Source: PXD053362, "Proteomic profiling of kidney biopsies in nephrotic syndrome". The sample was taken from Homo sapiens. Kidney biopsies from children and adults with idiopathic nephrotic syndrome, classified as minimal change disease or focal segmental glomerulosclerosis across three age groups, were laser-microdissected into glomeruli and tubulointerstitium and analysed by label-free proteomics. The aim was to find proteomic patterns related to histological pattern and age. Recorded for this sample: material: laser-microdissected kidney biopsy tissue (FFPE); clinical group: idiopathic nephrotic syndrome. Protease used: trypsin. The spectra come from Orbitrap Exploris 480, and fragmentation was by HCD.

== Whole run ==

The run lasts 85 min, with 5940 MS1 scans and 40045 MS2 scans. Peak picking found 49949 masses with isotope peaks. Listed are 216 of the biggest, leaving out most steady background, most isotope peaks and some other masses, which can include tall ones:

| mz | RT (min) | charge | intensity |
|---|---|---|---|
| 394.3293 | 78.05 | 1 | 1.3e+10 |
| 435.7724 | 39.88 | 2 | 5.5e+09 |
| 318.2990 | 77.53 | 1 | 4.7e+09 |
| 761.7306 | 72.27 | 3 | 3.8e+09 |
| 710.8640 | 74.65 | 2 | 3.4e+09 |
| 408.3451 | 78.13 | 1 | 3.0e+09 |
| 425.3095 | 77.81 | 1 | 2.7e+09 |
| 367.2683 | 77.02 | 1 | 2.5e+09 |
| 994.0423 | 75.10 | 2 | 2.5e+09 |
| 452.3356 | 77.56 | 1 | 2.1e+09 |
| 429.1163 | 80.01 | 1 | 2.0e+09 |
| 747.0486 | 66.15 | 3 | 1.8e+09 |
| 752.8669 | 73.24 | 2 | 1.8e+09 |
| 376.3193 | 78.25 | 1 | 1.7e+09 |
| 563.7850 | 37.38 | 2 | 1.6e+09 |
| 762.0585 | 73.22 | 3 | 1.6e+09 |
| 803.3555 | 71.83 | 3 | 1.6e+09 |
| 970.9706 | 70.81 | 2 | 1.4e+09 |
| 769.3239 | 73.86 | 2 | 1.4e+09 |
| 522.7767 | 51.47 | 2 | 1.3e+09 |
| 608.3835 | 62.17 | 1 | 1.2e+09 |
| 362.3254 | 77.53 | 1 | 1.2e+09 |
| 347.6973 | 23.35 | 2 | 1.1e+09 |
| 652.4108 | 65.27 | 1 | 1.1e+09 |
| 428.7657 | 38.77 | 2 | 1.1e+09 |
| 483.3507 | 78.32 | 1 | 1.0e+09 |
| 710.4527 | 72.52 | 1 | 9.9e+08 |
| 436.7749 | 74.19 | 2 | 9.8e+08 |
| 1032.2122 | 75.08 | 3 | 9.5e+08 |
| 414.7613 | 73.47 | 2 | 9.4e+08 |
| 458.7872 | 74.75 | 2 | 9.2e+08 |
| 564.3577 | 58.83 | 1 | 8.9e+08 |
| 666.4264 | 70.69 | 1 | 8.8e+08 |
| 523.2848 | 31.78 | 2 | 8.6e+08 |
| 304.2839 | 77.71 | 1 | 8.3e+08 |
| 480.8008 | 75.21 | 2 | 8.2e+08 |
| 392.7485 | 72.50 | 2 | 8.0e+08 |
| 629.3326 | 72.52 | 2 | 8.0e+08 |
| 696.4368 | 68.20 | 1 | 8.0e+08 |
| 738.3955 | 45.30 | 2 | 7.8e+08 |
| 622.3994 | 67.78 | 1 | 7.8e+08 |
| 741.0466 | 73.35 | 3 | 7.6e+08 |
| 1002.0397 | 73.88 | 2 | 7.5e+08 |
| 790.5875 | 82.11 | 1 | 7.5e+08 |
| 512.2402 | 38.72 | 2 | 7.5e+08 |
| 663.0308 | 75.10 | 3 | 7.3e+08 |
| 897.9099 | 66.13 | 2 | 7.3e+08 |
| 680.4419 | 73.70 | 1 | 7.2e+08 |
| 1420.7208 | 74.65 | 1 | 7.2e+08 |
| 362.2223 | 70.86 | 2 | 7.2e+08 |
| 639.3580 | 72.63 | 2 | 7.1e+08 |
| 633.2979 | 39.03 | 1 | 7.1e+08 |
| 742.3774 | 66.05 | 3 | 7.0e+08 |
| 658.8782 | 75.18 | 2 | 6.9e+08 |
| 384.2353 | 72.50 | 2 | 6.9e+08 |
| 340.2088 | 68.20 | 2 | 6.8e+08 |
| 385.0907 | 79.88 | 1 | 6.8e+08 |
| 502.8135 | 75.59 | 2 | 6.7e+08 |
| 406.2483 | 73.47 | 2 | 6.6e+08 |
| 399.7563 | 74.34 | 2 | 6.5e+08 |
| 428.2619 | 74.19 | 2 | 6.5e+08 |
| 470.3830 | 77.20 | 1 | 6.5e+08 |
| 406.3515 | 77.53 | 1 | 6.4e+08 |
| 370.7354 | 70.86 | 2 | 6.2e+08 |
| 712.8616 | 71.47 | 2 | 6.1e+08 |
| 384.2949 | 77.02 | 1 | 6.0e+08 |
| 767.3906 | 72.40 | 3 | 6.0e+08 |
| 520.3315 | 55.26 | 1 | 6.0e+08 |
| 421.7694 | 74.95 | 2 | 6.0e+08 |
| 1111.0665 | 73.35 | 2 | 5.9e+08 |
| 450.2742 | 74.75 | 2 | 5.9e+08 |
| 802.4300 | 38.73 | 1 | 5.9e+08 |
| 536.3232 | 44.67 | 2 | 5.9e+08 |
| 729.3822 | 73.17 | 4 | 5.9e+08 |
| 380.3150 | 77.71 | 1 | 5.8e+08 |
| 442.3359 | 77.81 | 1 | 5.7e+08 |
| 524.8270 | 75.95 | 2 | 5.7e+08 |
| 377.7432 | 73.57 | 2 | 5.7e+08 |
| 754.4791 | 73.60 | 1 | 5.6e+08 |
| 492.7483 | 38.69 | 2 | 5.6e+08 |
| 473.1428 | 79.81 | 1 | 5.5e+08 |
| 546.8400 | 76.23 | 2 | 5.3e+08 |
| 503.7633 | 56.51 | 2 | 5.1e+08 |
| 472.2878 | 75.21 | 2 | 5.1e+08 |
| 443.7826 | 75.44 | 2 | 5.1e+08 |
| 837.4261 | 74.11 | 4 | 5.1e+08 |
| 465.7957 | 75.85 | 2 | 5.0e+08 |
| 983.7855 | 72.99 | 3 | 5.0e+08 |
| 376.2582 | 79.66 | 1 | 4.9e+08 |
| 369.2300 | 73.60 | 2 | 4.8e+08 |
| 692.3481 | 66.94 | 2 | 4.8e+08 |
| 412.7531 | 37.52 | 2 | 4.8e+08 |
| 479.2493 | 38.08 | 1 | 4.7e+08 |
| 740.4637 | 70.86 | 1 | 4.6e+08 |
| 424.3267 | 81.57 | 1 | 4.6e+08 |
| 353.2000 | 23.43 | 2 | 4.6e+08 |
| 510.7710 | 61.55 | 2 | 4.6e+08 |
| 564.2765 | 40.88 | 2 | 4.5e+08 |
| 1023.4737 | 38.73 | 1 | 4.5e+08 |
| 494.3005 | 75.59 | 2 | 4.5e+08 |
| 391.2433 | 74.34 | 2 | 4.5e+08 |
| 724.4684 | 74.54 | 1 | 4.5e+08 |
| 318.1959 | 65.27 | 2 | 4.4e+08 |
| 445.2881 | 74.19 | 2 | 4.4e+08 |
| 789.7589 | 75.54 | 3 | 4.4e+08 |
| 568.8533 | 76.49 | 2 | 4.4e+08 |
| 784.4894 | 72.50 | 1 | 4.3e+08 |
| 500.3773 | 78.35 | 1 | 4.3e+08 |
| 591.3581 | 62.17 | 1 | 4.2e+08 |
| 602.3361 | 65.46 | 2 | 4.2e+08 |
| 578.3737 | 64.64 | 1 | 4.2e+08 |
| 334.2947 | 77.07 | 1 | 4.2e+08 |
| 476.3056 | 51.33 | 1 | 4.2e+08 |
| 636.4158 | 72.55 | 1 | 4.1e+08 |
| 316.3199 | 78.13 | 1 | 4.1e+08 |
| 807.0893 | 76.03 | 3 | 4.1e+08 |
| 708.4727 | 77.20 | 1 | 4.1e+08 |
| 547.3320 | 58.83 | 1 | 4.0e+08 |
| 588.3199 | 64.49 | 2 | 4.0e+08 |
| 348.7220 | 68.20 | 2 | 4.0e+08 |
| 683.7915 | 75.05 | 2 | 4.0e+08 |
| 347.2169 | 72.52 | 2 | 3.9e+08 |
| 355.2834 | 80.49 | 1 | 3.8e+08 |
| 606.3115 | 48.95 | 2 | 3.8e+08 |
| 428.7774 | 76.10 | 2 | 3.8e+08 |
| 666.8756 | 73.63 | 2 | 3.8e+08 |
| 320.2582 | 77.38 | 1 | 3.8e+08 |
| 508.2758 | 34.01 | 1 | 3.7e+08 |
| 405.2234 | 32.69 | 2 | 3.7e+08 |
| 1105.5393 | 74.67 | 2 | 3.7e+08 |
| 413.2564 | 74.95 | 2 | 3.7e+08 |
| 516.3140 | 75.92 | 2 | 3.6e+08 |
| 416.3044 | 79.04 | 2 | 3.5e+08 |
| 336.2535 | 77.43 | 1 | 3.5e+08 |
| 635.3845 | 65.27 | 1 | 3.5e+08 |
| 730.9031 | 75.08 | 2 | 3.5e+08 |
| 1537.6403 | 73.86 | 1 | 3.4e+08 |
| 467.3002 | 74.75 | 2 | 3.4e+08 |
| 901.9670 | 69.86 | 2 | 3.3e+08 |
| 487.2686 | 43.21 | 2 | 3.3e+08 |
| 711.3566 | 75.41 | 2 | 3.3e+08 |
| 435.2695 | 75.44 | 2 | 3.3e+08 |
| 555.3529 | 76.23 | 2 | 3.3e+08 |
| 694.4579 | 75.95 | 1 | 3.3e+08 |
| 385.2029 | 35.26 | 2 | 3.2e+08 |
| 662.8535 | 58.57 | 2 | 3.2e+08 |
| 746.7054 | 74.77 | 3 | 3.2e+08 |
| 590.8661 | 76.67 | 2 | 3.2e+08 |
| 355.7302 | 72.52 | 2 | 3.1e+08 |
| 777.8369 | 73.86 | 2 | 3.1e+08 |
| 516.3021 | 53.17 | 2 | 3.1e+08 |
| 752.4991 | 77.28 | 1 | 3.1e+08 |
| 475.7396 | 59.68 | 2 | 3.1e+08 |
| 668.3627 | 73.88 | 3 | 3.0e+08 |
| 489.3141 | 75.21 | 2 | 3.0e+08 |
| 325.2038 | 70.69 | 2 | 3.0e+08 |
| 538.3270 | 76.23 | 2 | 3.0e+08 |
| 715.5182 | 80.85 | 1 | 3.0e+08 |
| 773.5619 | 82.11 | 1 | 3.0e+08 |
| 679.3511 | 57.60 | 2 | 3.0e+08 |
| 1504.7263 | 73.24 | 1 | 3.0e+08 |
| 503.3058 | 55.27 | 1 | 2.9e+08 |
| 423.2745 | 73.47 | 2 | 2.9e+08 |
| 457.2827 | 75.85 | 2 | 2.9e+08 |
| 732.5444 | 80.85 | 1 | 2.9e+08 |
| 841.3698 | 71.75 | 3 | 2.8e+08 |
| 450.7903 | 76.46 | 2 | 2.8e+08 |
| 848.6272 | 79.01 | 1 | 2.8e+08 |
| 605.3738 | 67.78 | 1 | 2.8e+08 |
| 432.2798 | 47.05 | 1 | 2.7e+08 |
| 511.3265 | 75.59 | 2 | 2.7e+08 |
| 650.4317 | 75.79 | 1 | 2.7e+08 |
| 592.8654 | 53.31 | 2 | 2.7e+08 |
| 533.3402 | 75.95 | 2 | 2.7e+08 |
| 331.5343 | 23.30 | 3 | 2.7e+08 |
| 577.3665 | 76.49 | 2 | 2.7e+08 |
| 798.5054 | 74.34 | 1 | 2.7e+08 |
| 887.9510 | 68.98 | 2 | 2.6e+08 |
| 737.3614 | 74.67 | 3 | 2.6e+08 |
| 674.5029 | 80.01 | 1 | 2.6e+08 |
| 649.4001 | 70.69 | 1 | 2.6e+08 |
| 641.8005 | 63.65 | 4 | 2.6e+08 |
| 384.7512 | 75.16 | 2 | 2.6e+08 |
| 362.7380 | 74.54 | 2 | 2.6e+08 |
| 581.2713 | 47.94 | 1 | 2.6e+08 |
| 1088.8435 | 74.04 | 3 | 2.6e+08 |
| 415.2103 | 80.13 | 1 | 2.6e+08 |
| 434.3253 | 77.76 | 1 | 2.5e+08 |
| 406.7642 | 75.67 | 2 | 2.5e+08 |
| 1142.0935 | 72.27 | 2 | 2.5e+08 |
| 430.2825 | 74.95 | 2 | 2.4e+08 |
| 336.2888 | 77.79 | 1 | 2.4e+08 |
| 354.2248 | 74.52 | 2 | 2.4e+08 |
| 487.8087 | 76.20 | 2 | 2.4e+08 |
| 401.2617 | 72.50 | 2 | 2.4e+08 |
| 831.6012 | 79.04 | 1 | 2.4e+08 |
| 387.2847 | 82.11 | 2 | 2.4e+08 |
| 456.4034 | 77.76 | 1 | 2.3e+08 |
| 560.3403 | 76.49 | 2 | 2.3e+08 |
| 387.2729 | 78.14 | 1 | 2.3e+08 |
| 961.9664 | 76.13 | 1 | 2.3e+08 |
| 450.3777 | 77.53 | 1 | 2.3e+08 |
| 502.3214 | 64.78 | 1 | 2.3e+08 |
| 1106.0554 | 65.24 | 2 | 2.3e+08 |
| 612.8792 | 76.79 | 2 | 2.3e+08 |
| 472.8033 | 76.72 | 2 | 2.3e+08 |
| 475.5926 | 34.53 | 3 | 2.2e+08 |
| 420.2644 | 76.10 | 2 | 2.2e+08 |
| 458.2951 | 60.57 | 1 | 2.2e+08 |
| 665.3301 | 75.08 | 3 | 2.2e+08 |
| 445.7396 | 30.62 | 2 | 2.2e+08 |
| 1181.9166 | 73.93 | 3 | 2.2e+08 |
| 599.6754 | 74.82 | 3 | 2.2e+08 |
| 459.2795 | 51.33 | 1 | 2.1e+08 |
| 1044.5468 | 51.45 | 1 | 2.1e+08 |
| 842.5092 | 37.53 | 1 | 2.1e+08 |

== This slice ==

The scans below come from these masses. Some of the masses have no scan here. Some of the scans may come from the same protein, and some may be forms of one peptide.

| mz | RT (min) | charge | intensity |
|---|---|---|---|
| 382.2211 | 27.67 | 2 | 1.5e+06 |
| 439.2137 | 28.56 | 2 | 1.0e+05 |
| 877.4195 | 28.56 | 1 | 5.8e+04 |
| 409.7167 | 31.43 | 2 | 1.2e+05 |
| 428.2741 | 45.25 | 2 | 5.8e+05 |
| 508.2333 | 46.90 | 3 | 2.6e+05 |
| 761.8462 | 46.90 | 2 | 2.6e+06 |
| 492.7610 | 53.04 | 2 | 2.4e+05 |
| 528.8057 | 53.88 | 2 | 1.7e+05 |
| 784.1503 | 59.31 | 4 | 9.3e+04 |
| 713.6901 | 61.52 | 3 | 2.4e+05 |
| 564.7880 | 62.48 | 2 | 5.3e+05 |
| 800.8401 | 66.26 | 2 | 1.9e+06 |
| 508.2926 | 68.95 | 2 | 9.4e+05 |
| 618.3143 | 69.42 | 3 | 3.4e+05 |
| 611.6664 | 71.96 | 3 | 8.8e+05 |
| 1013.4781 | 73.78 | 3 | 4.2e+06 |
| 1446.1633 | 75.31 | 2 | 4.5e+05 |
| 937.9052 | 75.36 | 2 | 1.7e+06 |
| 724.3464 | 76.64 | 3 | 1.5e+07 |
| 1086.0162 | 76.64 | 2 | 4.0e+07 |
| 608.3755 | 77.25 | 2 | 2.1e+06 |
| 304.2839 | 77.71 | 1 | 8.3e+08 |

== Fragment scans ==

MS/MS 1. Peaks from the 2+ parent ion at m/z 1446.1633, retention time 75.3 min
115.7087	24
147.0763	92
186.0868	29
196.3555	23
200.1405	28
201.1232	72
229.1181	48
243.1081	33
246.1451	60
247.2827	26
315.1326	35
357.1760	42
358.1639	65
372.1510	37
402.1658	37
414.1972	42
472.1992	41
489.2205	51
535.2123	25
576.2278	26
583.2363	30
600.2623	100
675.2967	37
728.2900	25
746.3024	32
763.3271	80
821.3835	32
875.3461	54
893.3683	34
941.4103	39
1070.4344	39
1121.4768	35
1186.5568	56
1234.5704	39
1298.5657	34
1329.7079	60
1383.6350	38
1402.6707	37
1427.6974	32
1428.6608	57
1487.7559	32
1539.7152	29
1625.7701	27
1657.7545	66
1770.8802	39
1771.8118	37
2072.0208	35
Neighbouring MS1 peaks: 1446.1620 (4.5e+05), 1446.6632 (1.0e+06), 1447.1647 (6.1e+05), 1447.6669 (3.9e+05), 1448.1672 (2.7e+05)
Peak labels: [(147.08, "y1"), (246.15, "y2"), (1428.66, "y13"), (1657.75, "y15"), (229.12, "b2"), (358.16, "b3"), (472.20, "b4"), (600.26, "b5"), (763.33, "b6"), (1121.48, "b9"), (1234.57, "b10"), (357.18, "y3-H2O"), (1298.57, "y12-NH3"), (1539.72, "y14-NH3"), (583.24, "b5-NH3"), (746.30, "b6-NH3"), (875.35, "b7-NH3"), (201.12, "a2"), (186.09, "GQ internal"), (243.11, "NQ internal"), (315.13, "GQE internal"), (372.15, "ENQ internal"), (402.17, "SGQE internal"), (414.20, "GQEV internal"), (535.21, "ENQY internal")]
Putative peptide: DIENQYETQITQIEHEVSSSGQEVQ, highly likely, 90%

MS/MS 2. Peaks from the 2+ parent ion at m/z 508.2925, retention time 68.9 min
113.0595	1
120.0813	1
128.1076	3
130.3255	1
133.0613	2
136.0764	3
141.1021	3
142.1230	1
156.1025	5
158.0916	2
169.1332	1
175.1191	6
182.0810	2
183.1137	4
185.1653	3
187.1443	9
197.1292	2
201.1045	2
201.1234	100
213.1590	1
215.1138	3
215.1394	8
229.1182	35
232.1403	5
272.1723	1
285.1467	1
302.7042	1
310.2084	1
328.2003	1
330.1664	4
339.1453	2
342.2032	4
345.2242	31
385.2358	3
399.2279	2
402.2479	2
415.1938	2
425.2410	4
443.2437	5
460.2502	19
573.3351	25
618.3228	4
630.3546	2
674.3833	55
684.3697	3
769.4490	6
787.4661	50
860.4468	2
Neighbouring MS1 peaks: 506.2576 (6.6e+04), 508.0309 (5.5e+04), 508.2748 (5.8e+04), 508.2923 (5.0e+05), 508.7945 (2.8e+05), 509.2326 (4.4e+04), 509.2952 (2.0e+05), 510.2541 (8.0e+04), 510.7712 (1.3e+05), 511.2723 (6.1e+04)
Peak labels: [(175.12, "y1"), (232.14, "y2"), (345.22, "y3"), (460.25, "y4"), (573.34, "y5"), (674.38, "y6"), (787.47, "y7"), (229.12, "b2"), (342.20, "b3"), (158.09, "y1-NH3"), (215.11, "y2-NH3"), (328.20, "y3-NH3"), (769.45, "y7-H2O"), (385.24, "y7-H2O++"), (425.24, "b4-H2O"), (201.12, "a2"), (187.14, "LT-CO internal"), (197.13, "LT-H2O internal"), (215.14, "LT internal"), (330.17, "TID internal")]
Putative peptide: DILTIDIGR, almost certain, 99%

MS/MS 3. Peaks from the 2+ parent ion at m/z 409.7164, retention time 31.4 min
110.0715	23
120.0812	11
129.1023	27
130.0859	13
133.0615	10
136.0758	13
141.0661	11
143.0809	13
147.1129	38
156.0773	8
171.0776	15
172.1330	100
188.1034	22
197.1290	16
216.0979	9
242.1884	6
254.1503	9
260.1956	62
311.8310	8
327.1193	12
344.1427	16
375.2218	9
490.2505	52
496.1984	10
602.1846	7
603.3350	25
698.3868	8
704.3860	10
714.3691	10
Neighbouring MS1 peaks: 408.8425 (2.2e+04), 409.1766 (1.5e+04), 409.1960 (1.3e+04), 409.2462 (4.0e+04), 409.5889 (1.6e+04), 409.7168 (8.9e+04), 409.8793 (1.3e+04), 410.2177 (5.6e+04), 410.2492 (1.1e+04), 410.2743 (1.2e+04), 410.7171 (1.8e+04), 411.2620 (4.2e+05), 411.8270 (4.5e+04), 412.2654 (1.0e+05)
Peak labels: [(147.11, "y1"), (260.20, "y2"), (375.22, "y3"), (490.25, "y4"), (603.34, "y5"), (704.39, "y6"), (216.10, "b2"), (129.10, "y1-H2O"), (130.09, "y1-NH3"), (242.19, "y2-H2O"), (188.10, "a2"), (344.14, "IDD internal")]
Putative peptide: NTIDDLK, almost certain, 99%

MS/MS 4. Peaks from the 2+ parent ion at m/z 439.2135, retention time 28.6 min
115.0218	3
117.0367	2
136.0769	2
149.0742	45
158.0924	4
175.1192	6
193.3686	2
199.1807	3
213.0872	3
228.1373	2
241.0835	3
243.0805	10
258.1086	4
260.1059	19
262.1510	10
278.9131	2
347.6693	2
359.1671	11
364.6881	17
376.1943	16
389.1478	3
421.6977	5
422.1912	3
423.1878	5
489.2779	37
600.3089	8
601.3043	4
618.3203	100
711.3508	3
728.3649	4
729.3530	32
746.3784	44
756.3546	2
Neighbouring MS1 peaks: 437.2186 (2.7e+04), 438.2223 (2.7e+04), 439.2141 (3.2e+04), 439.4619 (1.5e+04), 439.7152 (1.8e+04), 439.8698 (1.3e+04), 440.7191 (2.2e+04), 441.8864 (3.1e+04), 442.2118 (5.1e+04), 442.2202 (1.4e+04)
Peak labels: [(175.12, "y1"), (262.15, "y2"), (376.19, "y3"), (489.28, "y4"), (618.32, "y5"), (746.38, "y6"), (260.11, "b2"), (389.15, "b3"), (158.09, "y1-NH3"), (359.17, "y3-NH3"), (600.31, "y5-H2O"), (728.36, "y6-H2O"), (729.35, "y6-NH3"), (364.69, "y6-H2O++"), (243.08, "b2-NH3"), (258.11, "QE internal")]
Putative peptide: MQELNSR, almost certain, 99%

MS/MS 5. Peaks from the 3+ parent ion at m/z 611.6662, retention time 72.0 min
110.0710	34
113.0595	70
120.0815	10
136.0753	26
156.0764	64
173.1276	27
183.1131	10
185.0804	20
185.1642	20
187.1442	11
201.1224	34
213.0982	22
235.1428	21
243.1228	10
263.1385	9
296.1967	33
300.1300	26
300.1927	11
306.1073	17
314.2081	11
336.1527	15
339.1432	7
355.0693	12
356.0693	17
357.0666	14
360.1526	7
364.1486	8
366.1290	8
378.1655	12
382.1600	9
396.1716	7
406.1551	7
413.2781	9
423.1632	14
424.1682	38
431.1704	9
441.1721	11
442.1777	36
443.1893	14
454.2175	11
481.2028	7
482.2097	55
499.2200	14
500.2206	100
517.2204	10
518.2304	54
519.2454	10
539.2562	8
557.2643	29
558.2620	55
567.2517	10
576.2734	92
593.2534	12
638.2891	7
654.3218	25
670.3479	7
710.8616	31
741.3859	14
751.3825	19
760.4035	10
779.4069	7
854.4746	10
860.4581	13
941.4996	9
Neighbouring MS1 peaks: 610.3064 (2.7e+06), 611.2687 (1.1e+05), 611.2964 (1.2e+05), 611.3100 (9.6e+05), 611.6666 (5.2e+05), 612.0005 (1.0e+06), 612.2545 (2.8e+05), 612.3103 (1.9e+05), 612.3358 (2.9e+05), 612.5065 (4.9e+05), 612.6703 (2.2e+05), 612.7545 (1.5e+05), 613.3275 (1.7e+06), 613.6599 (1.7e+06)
Peak labels: [(156.08, "y1"), (213.10, "y2"), (300.13, "y3"), (557.26, "y6"), (670.35, "y7"), (741.39, "y8"), (854.47, "y9"), (941.50, "y10"), (654.32, "y14++"), (710.86, "y15++"), (760.40, "y16++"), (860.46, "y18++"), (201.12, "b2"), (314.21, "b3"), (413.28, "b4"), (539.26, "y6-H2O"), (751.38, "y16-H2O++"), (183.11, "b2-H2O"), (296.20, "b3-H2O"), (173.13, "a2"), (300.19, "SLV internal"), (110.07, "imm(H)")]
Putative peptide: ISLVLGGDHSLAIGSISGH, almost certain, 99%

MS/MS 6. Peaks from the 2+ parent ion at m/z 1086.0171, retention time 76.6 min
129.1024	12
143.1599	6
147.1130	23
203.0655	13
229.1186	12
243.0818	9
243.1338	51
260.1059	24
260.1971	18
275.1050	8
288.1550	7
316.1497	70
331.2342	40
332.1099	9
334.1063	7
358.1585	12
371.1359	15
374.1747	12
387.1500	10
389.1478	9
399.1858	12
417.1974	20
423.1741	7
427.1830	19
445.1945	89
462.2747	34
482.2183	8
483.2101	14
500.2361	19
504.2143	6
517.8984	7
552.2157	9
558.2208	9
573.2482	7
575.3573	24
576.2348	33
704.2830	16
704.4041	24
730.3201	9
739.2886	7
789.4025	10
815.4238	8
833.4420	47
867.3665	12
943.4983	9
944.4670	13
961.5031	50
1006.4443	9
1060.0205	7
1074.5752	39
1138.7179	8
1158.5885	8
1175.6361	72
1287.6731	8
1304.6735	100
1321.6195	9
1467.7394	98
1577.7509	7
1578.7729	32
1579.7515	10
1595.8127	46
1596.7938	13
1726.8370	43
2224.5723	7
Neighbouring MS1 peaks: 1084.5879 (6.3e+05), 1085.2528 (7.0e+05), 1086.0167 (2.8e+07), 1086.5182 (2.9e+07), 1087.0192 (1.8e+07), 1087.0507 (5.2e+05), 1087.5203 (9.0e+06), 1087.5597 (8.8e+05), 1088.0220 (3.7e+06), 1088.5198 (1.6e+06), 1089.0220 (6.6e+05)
Peak labels: [(147.11, "y1"), (260.20, "y2"), (331.23, "y3"), (462.27, "y4"), (575.36, "y5"), (704.40, "y6"), (833.44, "y7"), (961.50, "y8"), (1074.58, "y9"), (1175.64, "y10"), (1304.67, "y11"), (1467.74, "y12"), (1595.81, "y13"), (1726.84, "y14"), (203.07, "b2"), (316.15, "b3"), (445.19, "b4"), (576.23, "b5"), (704.28, "b6"), (867.37, "b7"), (129.10, "y1-H2O"), (815.42, "y7-H2O"), (943.50, "y8-H2O"), (944.47, "y8-NH3"), (1158.59, "y10-NH3"), (1287.67, "y11-NH3"), (1578.77, "y13-NH3"), (789.40, "y13-H2O++"), (427.18, "b4-H2O"), (558.22, "b5-H2O"), (288.16, "a3"), (417.20, "a4"), (229.12, "DL internal"), (243.13, "LE internal"), (260.11, "MQ internal"), (358.16, "DLE internal"), (371.14, "EMQ-H2O internal"), (374.17, "LEM internal"), (387.15, "QEE internal"), (389.15, "EMQ internal"), (500.24, "LQEE internal"), (552.22, "EMQY internal")]
Putative peptide: SDLEMQYETLQEELMALK, almost certain, 99%

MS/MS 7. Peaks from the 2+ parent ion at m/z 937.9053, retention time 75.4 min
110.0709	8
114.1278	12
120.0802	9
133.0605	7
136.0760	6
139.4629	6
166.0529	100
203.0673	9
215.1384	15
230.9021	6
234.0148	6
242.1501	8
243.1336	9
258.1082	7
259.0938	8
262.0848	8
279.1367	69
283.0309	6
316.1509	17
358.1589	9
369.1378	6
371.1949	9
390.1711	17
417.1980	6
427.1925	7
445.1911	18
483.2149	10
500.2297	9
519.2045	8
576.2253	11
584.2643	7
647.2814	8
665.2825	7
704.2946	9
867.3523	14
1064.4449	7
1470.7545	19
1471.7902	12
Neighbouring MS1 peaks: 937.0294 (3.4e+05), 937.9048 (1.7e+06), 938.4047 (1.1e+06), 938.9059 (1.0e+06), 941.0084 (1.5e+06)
Against scan 6, this peptide measures about 296.22 Da lighter. Recurring here: that scan's b2, b3, b4, b5, b6 and b7. Shifted by that mass: scan 6's y4 to 166.05 (y1 here), y5 to 279.14 (y2 here), y8 to 665.28 (y5 here).
Peak labels: [(166.05, "y1"), (279.14, "y2"), (665.28, "y5"), (203.07, "b2"), (316.15, "b3"), (445.19, "b4"), (576.23, "b5"), (704.29, "b6"), (867.35, "b7"), (215.14, "y2-CH4SO"), (390.17, "y3-H2O"), (519.20, "y4-H2O"), (647.28, "y5-H2O"), (417.20, "a4"), (242.15, "LQ internal"), (243.13, "LE internal"), (258.11, "QE internal"), (259.09, "EE internal"), (358.16, "DLE internal"), (371.19, "LQE internal"), (136.08, "imm(Y)")]
Putative peptide: SDLEMQYETLQEELM(ox), almost certain, 99%

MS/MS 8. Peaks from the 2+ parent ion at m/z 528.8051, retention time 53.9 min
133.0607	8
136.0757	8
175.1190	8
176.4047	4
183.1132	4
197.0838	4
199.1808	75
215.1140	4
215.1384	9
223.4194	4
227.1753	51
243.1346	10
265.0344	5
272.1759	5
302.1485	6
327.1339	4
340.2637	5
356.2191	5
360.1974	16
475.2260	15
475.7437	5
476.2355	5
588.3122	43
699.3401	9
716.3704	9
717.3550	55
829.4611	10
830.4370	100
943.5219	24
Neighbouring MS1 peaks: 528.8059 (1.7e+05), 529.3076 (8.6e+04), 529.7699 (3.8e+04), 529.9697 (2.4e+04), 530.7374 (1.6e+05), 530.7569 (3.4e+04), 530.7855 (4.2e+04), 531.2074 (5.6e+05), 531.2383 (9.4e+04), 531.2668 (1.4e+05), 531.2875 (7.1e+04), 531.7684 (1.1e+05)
Peak labels: [(175.12, "y1"), (588.31, "y5"), (830.44, "y7"), (943.52, "y8"), (227.18, "b2"), (356.22, "b3"), (199.18, "a2"), (215.14, "LQ(deam)-CO internal"), (243.13, "LQ(deam) internal")]
Putative peptide: LLQ(deam)IGNELR, highly likely, 85%

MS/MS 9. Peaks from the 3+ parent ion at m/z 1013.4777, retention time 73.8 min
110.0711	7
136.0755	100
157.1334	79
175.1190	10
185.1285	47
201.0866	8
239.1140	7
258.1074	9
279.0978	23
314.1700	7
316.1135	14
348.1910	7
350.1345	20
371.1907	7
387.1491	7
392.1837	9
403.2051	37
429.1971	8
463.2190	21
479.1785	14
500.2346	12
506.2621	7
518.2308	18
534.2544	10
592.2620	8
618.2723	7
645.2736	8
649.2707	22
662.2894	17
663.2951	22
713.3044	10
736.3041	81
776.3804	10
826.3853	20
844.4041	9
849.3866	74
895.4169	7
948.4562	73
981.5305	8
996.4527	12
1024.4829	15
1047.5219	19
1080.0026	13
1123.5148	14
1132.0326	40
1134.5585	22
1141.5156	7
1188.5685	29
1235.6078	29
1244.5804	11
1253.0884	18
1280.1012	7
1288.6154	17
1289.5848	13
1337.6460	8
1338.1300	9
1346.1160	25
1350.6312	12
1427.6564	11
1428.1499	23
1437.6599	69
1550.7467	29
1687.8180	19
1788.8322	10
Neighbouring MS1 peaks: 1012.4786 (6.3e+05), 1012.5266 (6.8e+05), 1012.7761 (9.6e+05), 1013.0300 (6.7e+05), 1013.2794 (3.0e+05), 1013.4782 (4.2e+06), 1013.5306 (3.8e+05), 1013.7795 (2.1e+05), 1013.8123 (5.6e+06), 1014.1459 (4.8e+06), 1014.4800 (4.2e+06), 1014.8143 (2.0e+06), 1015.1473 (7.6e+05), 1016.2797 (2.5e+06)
Peak labels: [(175.12, "y1"), (403.21, "y3"), (518.23, "y4"), (649.27, "y5"), (736.30, "y6"), (849.39, "y7"), (948.46, "y8"), (1047.52, "y9"), (1134.56, "y10"), (1235.61, "y11"), (1350.63, "y12"), (1437.66, "y13"), (1550.75, "y14"), (1687.82, "y15"), (844.40, "y15++"), (1024.48, "y18++"), (1132.03, "y20++"), (1188.57, "y21++"), (1253.09, "y22++"), (1288.62, "y23++"), (1346.12, "y24++"), (1427.66, "y25++"), (185.13, "b2"), (348.19, "b3"), (463.22, "b4"), (534.25, "b5"), (663.30, "b6"), (776.38, "b7"), (996.45, "b18++"), (1080.00, "y19-NH3++"), (1123.51, "y20-NH3++"), (1244.58, "y22-NH3++"), (1280.10, "y23-NH3++"), (157.13, "a2"), (506.26, "a5"), (201.09, "AE internal"), (239.11, "TH internal"), (279.10, "YD internal"), (314.17, "AEL internal"), (316.11, "DAE internal"), (350.13, "YDA internal"), (392.18, "LYD internal"), (429.20, "DAEL internal"), (479.18, "YDAE internal"), (110.07, "imm(H)"), (136.08, "imm(Y)"), (1428.15, "y25++ iso1")]
Putative peptide: ALYDAELSQMQTHISDTSVVLSMDNNR, almost certain, 99%

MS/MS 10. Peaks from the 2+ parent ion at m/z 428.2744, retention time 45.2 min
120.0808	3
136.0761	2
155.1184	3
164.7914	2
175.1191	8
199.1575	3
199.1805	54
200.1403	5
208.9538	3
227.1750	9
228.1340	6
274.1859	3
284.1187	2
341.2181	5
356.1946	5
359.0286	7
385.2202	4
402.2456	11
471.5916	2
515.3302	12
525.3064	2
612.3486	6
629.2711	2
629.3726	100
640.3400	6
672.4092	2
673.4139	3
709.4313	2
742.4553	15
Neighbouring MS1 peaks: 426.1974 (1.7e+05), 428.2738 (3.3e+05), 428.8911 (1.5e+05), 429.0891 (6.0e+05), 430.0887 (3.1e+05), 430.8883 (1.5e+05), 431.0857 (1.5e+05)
Peak labels: [(175.12, "y1"), (515.33, "y4"), (629.37, "y5"), (742.46, "y6"), (227.18, "b2"), (341.22, "b3"), (612.35, "y5-NH3"), (199.18, "a2"), (200.14, "LN-CO internal"), (228.13, "LN internal")]
Putative peptide: LLNVLQR, more likely than not, 80%; alternatively LLNLVQR, less likely, 10%

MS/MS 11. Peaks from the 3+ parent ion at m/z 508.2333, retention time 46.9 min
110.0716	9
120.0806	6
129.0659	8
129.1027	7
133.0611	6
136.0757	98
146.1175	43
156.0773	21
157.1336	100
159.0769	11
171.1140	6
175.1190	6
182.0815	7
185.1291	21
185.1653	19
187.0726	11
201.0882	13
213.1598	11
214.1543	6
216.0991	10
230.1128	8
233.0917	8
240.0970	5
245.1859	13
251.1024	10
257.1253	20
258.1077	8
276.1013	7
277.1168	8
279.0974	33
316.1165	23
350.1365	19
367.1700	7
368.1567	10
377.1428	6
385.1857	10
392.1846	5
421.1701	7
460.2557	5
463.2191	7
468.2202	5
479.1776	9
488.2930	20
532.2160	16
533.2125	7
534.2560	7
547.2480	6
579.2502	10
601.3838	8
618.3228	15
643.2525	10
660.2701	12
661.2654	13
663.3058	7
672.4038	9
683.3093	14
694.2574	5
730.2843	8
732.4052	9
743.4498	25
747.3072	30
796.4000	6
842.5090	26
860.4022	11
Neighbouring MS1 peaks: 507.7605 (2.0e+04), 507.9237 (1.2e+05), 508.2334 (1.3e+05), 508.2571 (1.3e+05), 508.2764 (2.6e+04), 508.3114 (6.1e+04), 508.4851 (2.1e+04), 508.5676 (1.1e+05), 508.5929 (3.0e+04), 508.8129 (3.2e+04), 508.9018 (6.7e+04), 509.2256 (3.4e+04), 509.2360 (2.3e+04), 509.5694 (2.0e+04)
Compared with scan 9, this peptide measures about 1515.73 Da lighter. The peaks in common include scan 9's b2, b4, b5 and b6.
Peak labels: [(156.08, "y1"), (257.13, "y2"), (129.07, "y2++"), (385.19, "y3"), (532.22, "y4"), (660.27, "y5"), (747.31, "y6"), (860.40, "y7"), (185.13, "b2"), (463.22, "b4"), (534.26, "b5"), (663.31, "b6"), (367.17, "y3-H2O"), (368.16, "y3-NH3"), (468.22, "y4-CH4SO"), (643.25, "y5-NH3"), (683.31, "y6-CH4SO"), (730.28, "y6-NH3"), (796.40, "y7-CH4SO"), (579.25, "y10-H2O++"), (661.27, "y11-NH3++"), (157.13, "a2"), (159.08, "DA-CO internal"), (187.07, "DA internal"), (201.09, "AE internal"), (216.10, "SQ internal"), (230.11, "QT internal"), (251.10, "YD-CO internal"), (276.10, "QM(ox) internal"), (279.10, "YD internal"), (316.12, "DAE internal"), (350.14, "YDA internal"), (392.18, "LYD internal"), (479.18, "YDAE internal"), (110.07, "imm(H)"), (136.08, "imm(Y)")]
Putative peptide: ALYDAELSQM(ox)QTH, almost certain, 99%

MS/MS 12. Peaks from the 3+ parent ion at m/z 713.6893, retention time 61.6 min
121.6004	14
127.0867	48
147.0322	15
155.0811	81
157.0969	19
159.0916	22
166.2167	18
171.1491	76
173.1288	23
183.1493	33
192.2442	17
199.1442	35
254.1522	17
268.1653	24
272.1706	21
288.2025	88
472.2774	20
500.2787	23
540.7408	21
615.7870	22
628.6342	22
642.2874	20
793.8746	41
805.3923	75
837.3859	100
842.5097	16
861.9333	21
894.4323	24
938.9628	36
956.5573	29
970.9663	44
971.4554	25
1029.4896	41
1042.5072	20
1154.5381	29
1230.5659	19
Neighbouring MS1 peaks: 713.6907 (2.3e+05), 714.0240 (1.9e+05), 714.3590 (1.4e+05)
Peak labels: [(288.20, "y2"), (500.28, "y4"), (1230.57, "y10"), (615.79, "y10++"), (793.87, "y14++"), (837.39, "y15++"), (970.97, "y18++"), (199.14, "b2"), (171.15, "a2"), (254.15, "VGP internal"), (268.17, "GPI internal")]
Putative peptide: VVGPISGADLHGM(diox)LEMPDLR, less likely, 25%; alternatively VVGPISGADLHGMLEM(diox)PDLR, less likely, 15%

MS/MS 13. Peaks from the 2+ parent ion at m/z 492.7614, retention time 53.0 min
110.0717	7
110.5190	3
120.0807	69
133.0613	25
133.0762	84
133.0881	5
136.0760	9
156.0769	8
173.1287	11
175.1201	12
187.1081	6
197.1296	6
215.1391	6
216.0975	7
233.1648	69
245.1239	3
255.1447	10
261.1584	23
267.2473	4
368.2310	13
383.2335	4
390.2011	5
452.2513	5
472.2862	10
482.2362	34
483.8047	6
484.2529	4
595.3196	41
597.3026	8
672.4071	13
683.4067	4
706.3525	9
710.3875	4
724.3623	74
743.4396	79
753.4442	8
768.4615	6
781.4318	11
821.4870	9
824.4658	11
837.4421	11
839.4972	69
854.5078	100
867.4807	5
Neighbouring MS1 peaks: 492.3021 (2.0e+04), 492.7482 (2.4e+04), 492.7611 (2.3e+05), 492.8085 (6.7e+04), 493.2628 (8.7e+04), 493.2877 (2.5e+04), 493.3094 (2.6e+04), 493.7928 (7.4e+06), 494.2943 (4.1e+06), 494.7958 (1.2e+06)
Peak labels: [(175.12, "y1"), (482.24, "y4"), (595.32, "y5"), (724.36, "y6"), (837.44, "y7"), (261.16, "b2"), (390.20, "b3"), (245.12, "y2-NH3"), (706.35, "y6-H2O"), (233.16, "a2"), (484.25, "prec-NH3++"), (120.08, "imm(F)"), (136.08, "imm(Y)")]
Putative peptide: FLEIGYSR, almost certain, 99%

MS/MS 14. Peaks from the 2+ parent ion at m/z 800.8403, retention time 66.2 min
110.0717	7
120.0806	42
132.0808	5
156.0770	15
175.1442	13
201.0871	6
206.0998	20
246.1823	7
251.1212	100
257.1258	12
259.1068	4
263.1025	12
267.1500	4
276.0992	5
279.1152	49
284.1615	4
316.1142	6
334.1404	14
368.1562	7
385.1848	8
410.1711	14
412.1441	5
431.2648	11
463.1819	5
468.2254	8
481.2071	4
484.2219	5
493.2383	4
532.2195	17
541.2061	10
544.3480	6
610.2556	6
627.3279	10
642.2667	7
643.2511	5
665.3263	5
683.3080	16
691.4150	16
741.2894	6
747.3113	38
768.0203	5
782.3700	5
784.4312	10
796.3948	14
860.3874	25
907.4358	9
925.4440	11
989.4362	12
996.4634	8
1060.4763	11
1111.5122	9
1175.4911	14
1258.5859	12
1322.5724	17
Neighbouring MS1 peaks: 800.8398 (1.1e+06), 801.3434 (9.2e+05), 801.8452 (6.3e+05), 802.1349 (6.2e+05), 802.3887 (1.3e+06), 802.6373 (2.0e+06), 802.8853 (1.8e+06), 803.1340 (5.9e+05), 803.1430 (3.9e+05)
Peak labels: [(156.08, "y1"), (257.13, "y2"), (385.18, "y3"), (532.22, "y4"), (747.31, "y6"), (860.39, "y7"), (989.44, "y8"), (1060.48, "y9"), (1175.49, "y10"), (1322.57, "y11"), (279.12, "b2"), (541.21, "b4"), (741.29, "b6"), (368.16, "y3-NH3"), (642.27, "y5-H2O"), (643.25, "y5-NH3"), (683.31, "y6-CH4SO"), (796.39, "y7-CH4SO"), (925.44, "y8-CH4SO"), (251.12, "a2"), (201.09, "AE internal"), (263.10, "FD internal"), (276.10, "QM(ox) internal"), (316.11, "DAE internal"), (334.14, "FDA internal"), (410.17, "FFD internal"), (463.18, "FDAE internal"), (481.21, "FFDA internal"), (110.07, "imm(H)"), (120.08, "imm(F)")]
Putative peptide: MFFDAELSQM(ox)QTH, almost certain, 99%

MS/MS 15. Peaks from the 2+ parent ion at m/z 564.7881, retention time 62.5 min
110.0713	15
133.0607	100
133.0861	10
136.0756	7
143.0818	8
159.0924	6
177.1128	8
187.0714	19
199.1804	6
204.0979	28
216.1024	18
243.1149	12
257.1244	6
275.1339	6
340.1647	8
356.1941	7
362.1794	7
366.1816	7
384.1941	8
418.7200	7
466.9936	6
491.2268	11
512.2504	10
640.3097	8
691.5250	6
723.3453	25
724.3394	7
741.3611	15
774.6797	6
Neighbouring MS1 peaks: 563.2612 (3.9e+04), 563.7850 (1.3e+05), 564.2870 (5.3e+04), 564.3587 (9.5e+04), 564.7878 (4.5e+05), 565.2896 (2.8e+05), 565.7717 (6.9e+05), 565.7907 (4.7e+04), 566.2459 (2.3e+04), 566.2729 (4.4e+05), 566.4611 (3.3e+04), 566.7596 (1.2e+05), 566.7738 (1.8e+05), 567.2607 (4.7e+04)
Peak labels: [(133.06, "y1"), (204.10, "y2"), (275.13, "y3"), (640.31, "b5"), (741.36, "b6"), (187.07, "y2-NH3"), (257.12, "y3-H2O"), (723.35, "b6-H2O"), (143.08, "AA internal"), (159.09, "imm(W)")]
Putative peptide: PWVQETLAAN, almost certain, 99%

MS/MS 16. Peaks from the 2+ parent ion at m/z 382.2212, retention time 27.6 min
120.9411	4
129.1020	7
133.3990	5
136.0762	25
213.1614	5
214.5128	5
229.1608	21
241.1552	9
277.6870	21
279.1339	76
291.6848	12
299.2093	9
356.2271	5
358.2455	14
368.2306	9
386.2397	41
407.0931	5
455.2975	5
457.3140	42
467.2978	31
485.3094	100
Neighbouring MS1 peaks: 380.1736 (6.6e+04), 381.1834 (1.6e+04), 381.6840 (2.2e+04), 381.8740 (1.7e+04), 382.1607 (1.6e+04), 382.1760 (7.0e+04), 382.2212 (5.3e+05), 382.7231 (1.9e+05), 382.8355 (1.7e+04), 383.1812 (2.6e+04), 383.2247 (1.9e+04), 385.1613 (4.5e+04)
Peak labels: nothing assigned
Putative peptide: unidentified

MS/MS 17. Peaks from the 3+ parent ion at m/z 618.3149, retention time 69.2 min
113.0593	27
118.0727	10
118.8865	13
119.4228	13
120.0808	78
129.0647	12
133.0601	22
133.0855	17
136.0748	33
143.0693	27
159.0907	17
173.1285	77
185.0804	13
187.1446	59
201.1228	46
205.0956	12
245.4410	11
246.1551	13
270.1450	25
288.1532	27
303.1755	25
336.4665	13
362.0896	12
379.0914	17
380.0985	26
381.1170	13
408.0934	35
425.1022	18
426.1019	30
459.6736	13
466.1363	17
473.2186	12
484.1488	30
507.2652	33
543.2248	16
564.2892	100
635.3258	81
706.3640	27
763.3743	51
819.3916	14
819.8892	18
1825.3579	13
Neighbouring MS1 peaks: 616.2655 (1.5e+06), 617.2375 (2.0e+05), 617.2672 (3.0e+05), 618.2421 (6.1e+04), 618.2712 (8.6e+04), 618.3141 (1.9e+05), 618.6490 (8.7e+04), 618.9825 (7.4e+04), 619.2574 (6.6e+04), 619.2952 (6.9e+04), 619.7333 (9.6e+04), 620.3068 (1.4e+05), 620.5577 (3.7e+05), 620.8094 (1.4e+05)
Peak labels: [(246.16, "y2"), (303.18, "y3"), (507.27, "y5"), (564.29, "y6"), (635.33, "y7"), (706.36, "y8"), (763.37, "y9"), (201.12, "b2"), (288.15, "b3"), (270.15, "b3-H2O"), (173.13, "a2"), (129.06, "AG internal"), (205.10, "GF internal"), (120.08, "imm(F)")]
Putative peptide: SISISVAGGGGGFGAAGGFGGR(me), about even, 40%

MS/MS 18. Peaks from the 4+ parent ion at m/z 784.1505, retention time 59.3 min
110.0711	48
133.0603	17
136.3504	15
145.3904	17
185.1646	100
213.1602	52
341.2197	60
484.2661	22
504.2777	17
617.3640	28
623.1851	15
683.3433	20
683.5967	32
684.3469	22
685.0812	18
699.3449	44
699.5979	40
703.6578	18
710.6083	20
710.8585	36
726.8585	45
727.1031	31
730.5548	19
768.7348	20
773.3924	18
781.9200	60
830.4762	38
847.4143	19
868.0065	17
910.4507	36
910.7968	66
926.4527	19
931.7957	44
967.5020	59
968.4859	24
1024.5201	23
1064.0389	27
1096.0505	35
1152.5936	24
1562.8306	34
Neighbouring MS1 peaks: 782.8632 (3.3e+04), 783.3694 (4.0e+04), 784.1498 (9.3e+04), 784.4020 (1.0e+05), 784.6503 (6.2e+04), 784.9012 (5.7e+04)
Peak labels: [(504.28, "y4"), (617.36, "y5"), (830.48, "y7"), (484.27, "y8++"), (1562.83, "y14"), (781.92, "y14++"), (1096.05, "y20++"), (768.73, "y21+++"), (931.80, "y26+++"), (213.16, "b2"), (341.22, "b3"), (185.16, "a2"), (110.07, "imm(H)")]
Putative peptide: VIQPTSGM(ox)IGSLSM(ox)HPELANAHNVIVTER, less likely, 25%; alternatively VIQP(ox)TSGMIGSLSM(ox)HPELANAHNVIVTER, less likely, 10%

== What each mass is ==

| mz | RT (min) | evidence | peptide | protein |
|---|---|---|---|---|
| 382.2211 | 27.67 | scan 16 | unassigned | - |
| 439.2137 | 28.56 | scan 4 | MQELNSR | KRT9 (or a close relative), a contaminant |
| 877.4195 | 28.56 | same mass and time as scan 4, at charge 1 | MQELNSR | KRT9 (or a close relative), a contaminant |
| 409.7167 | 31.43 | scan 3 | NTIDDLK | KRT9 (or a close relative), a contaminant |
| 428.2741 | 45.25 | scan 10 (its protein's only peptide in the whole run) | LLNVLQR (uncertain) | NOS1AP, if the peptide is right (rests on one peptide) |
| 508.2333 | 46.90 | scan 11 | ALYDAELSQM(ox)QTH | KRT6A (or a close relative), a contaminant |
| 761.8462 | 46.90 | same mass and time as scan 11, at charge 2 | ALYDAELSQM(ox)QTH | KRT6A (or a close relative), a contaminant |
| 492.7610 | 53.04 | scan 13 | FLEIGYSR | ECM1 |
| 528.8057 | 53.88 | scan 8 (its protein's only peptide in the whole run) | LLQ(deam)IGNELR | CREBRF (rests on one peptide) |
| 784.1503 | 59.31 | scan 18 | VIQPTSGM(ox)IGSLSM(ox)HPELANAHNVIVTER (only a guess) | DSG1, a contaminant, if the peptide is right |
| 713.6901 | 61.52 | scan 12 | VVGPISGADLHGM(diox)LEMPDLR (only a guess) | DSG1, a contaminant, if the peptide is right |
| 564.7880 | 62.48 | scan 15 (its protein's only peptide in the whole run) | PWVQETLAAN | Chymotrypsinogen B (P00767) of Bos taurus, a contaminant (rests on one peptide) |
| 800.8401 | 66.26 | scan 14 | MFFDAELSQM(ox)QTH | KRT5 (or a close relative), a contaminant |
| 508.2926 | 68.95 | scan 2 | DILTIDIGR | ECM1 |
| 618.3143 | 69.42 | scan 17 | SISISVAGGGGGFGAAGGFGGR(me) (only a guess) | KRT2 (or a close relative), a contaminant, if the peptide is right |
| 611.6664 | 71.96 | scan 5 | ISLVLGGDHSLAIGSISGH | ARG1 |
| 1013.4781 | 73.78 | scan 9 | ALYDAELSQMQTHISDTSVVLSMDNNR | KRT6A (or a close relative), a contaminant |
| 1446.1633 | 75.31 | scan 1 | DIENQYETQITQIEHEVSSSGQEVQ | KRT9 (or a close relative), a contaminant |
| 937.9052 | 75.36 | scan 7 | SDLEMQYETLQEELM(ox) | KRT9 (or a close relative), a contaminant |
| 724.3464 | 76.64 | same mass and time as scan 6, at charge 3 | SDLEMQYETLQEELMALK | KRT9 (or a close relative), a contaminant |
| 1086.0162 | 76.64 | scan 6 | SDLEMQYETLQEELMALK | KRT9 (or a close relative), a contaminant |
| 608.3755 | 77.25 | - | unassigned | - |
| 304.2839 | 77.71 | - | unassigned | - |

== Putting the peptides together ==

- Scans 1, 3, 4, 6 and 7: 5 peptides of Keratin, type I cytoskeletal 9 (KRT9, P35527), a common contaminant. These scans cover residues 157-163, 206-212, 272-289 and 340-364 of its 623 residues.
- Scans 2 and 13: 2 peptides of Extracellular matrix protein 1 (ECM1, Q16610). These scans cover residues 212-219 and 408-416 of its 540 residues.
- Scans 9 and 11: 2 peptides of Keratin, type II cytoskeletal 6A (KRT6A, P02538), a common contaminant. These scans cover residues 300-326 of its 564 residues. Each could also come from a close relative.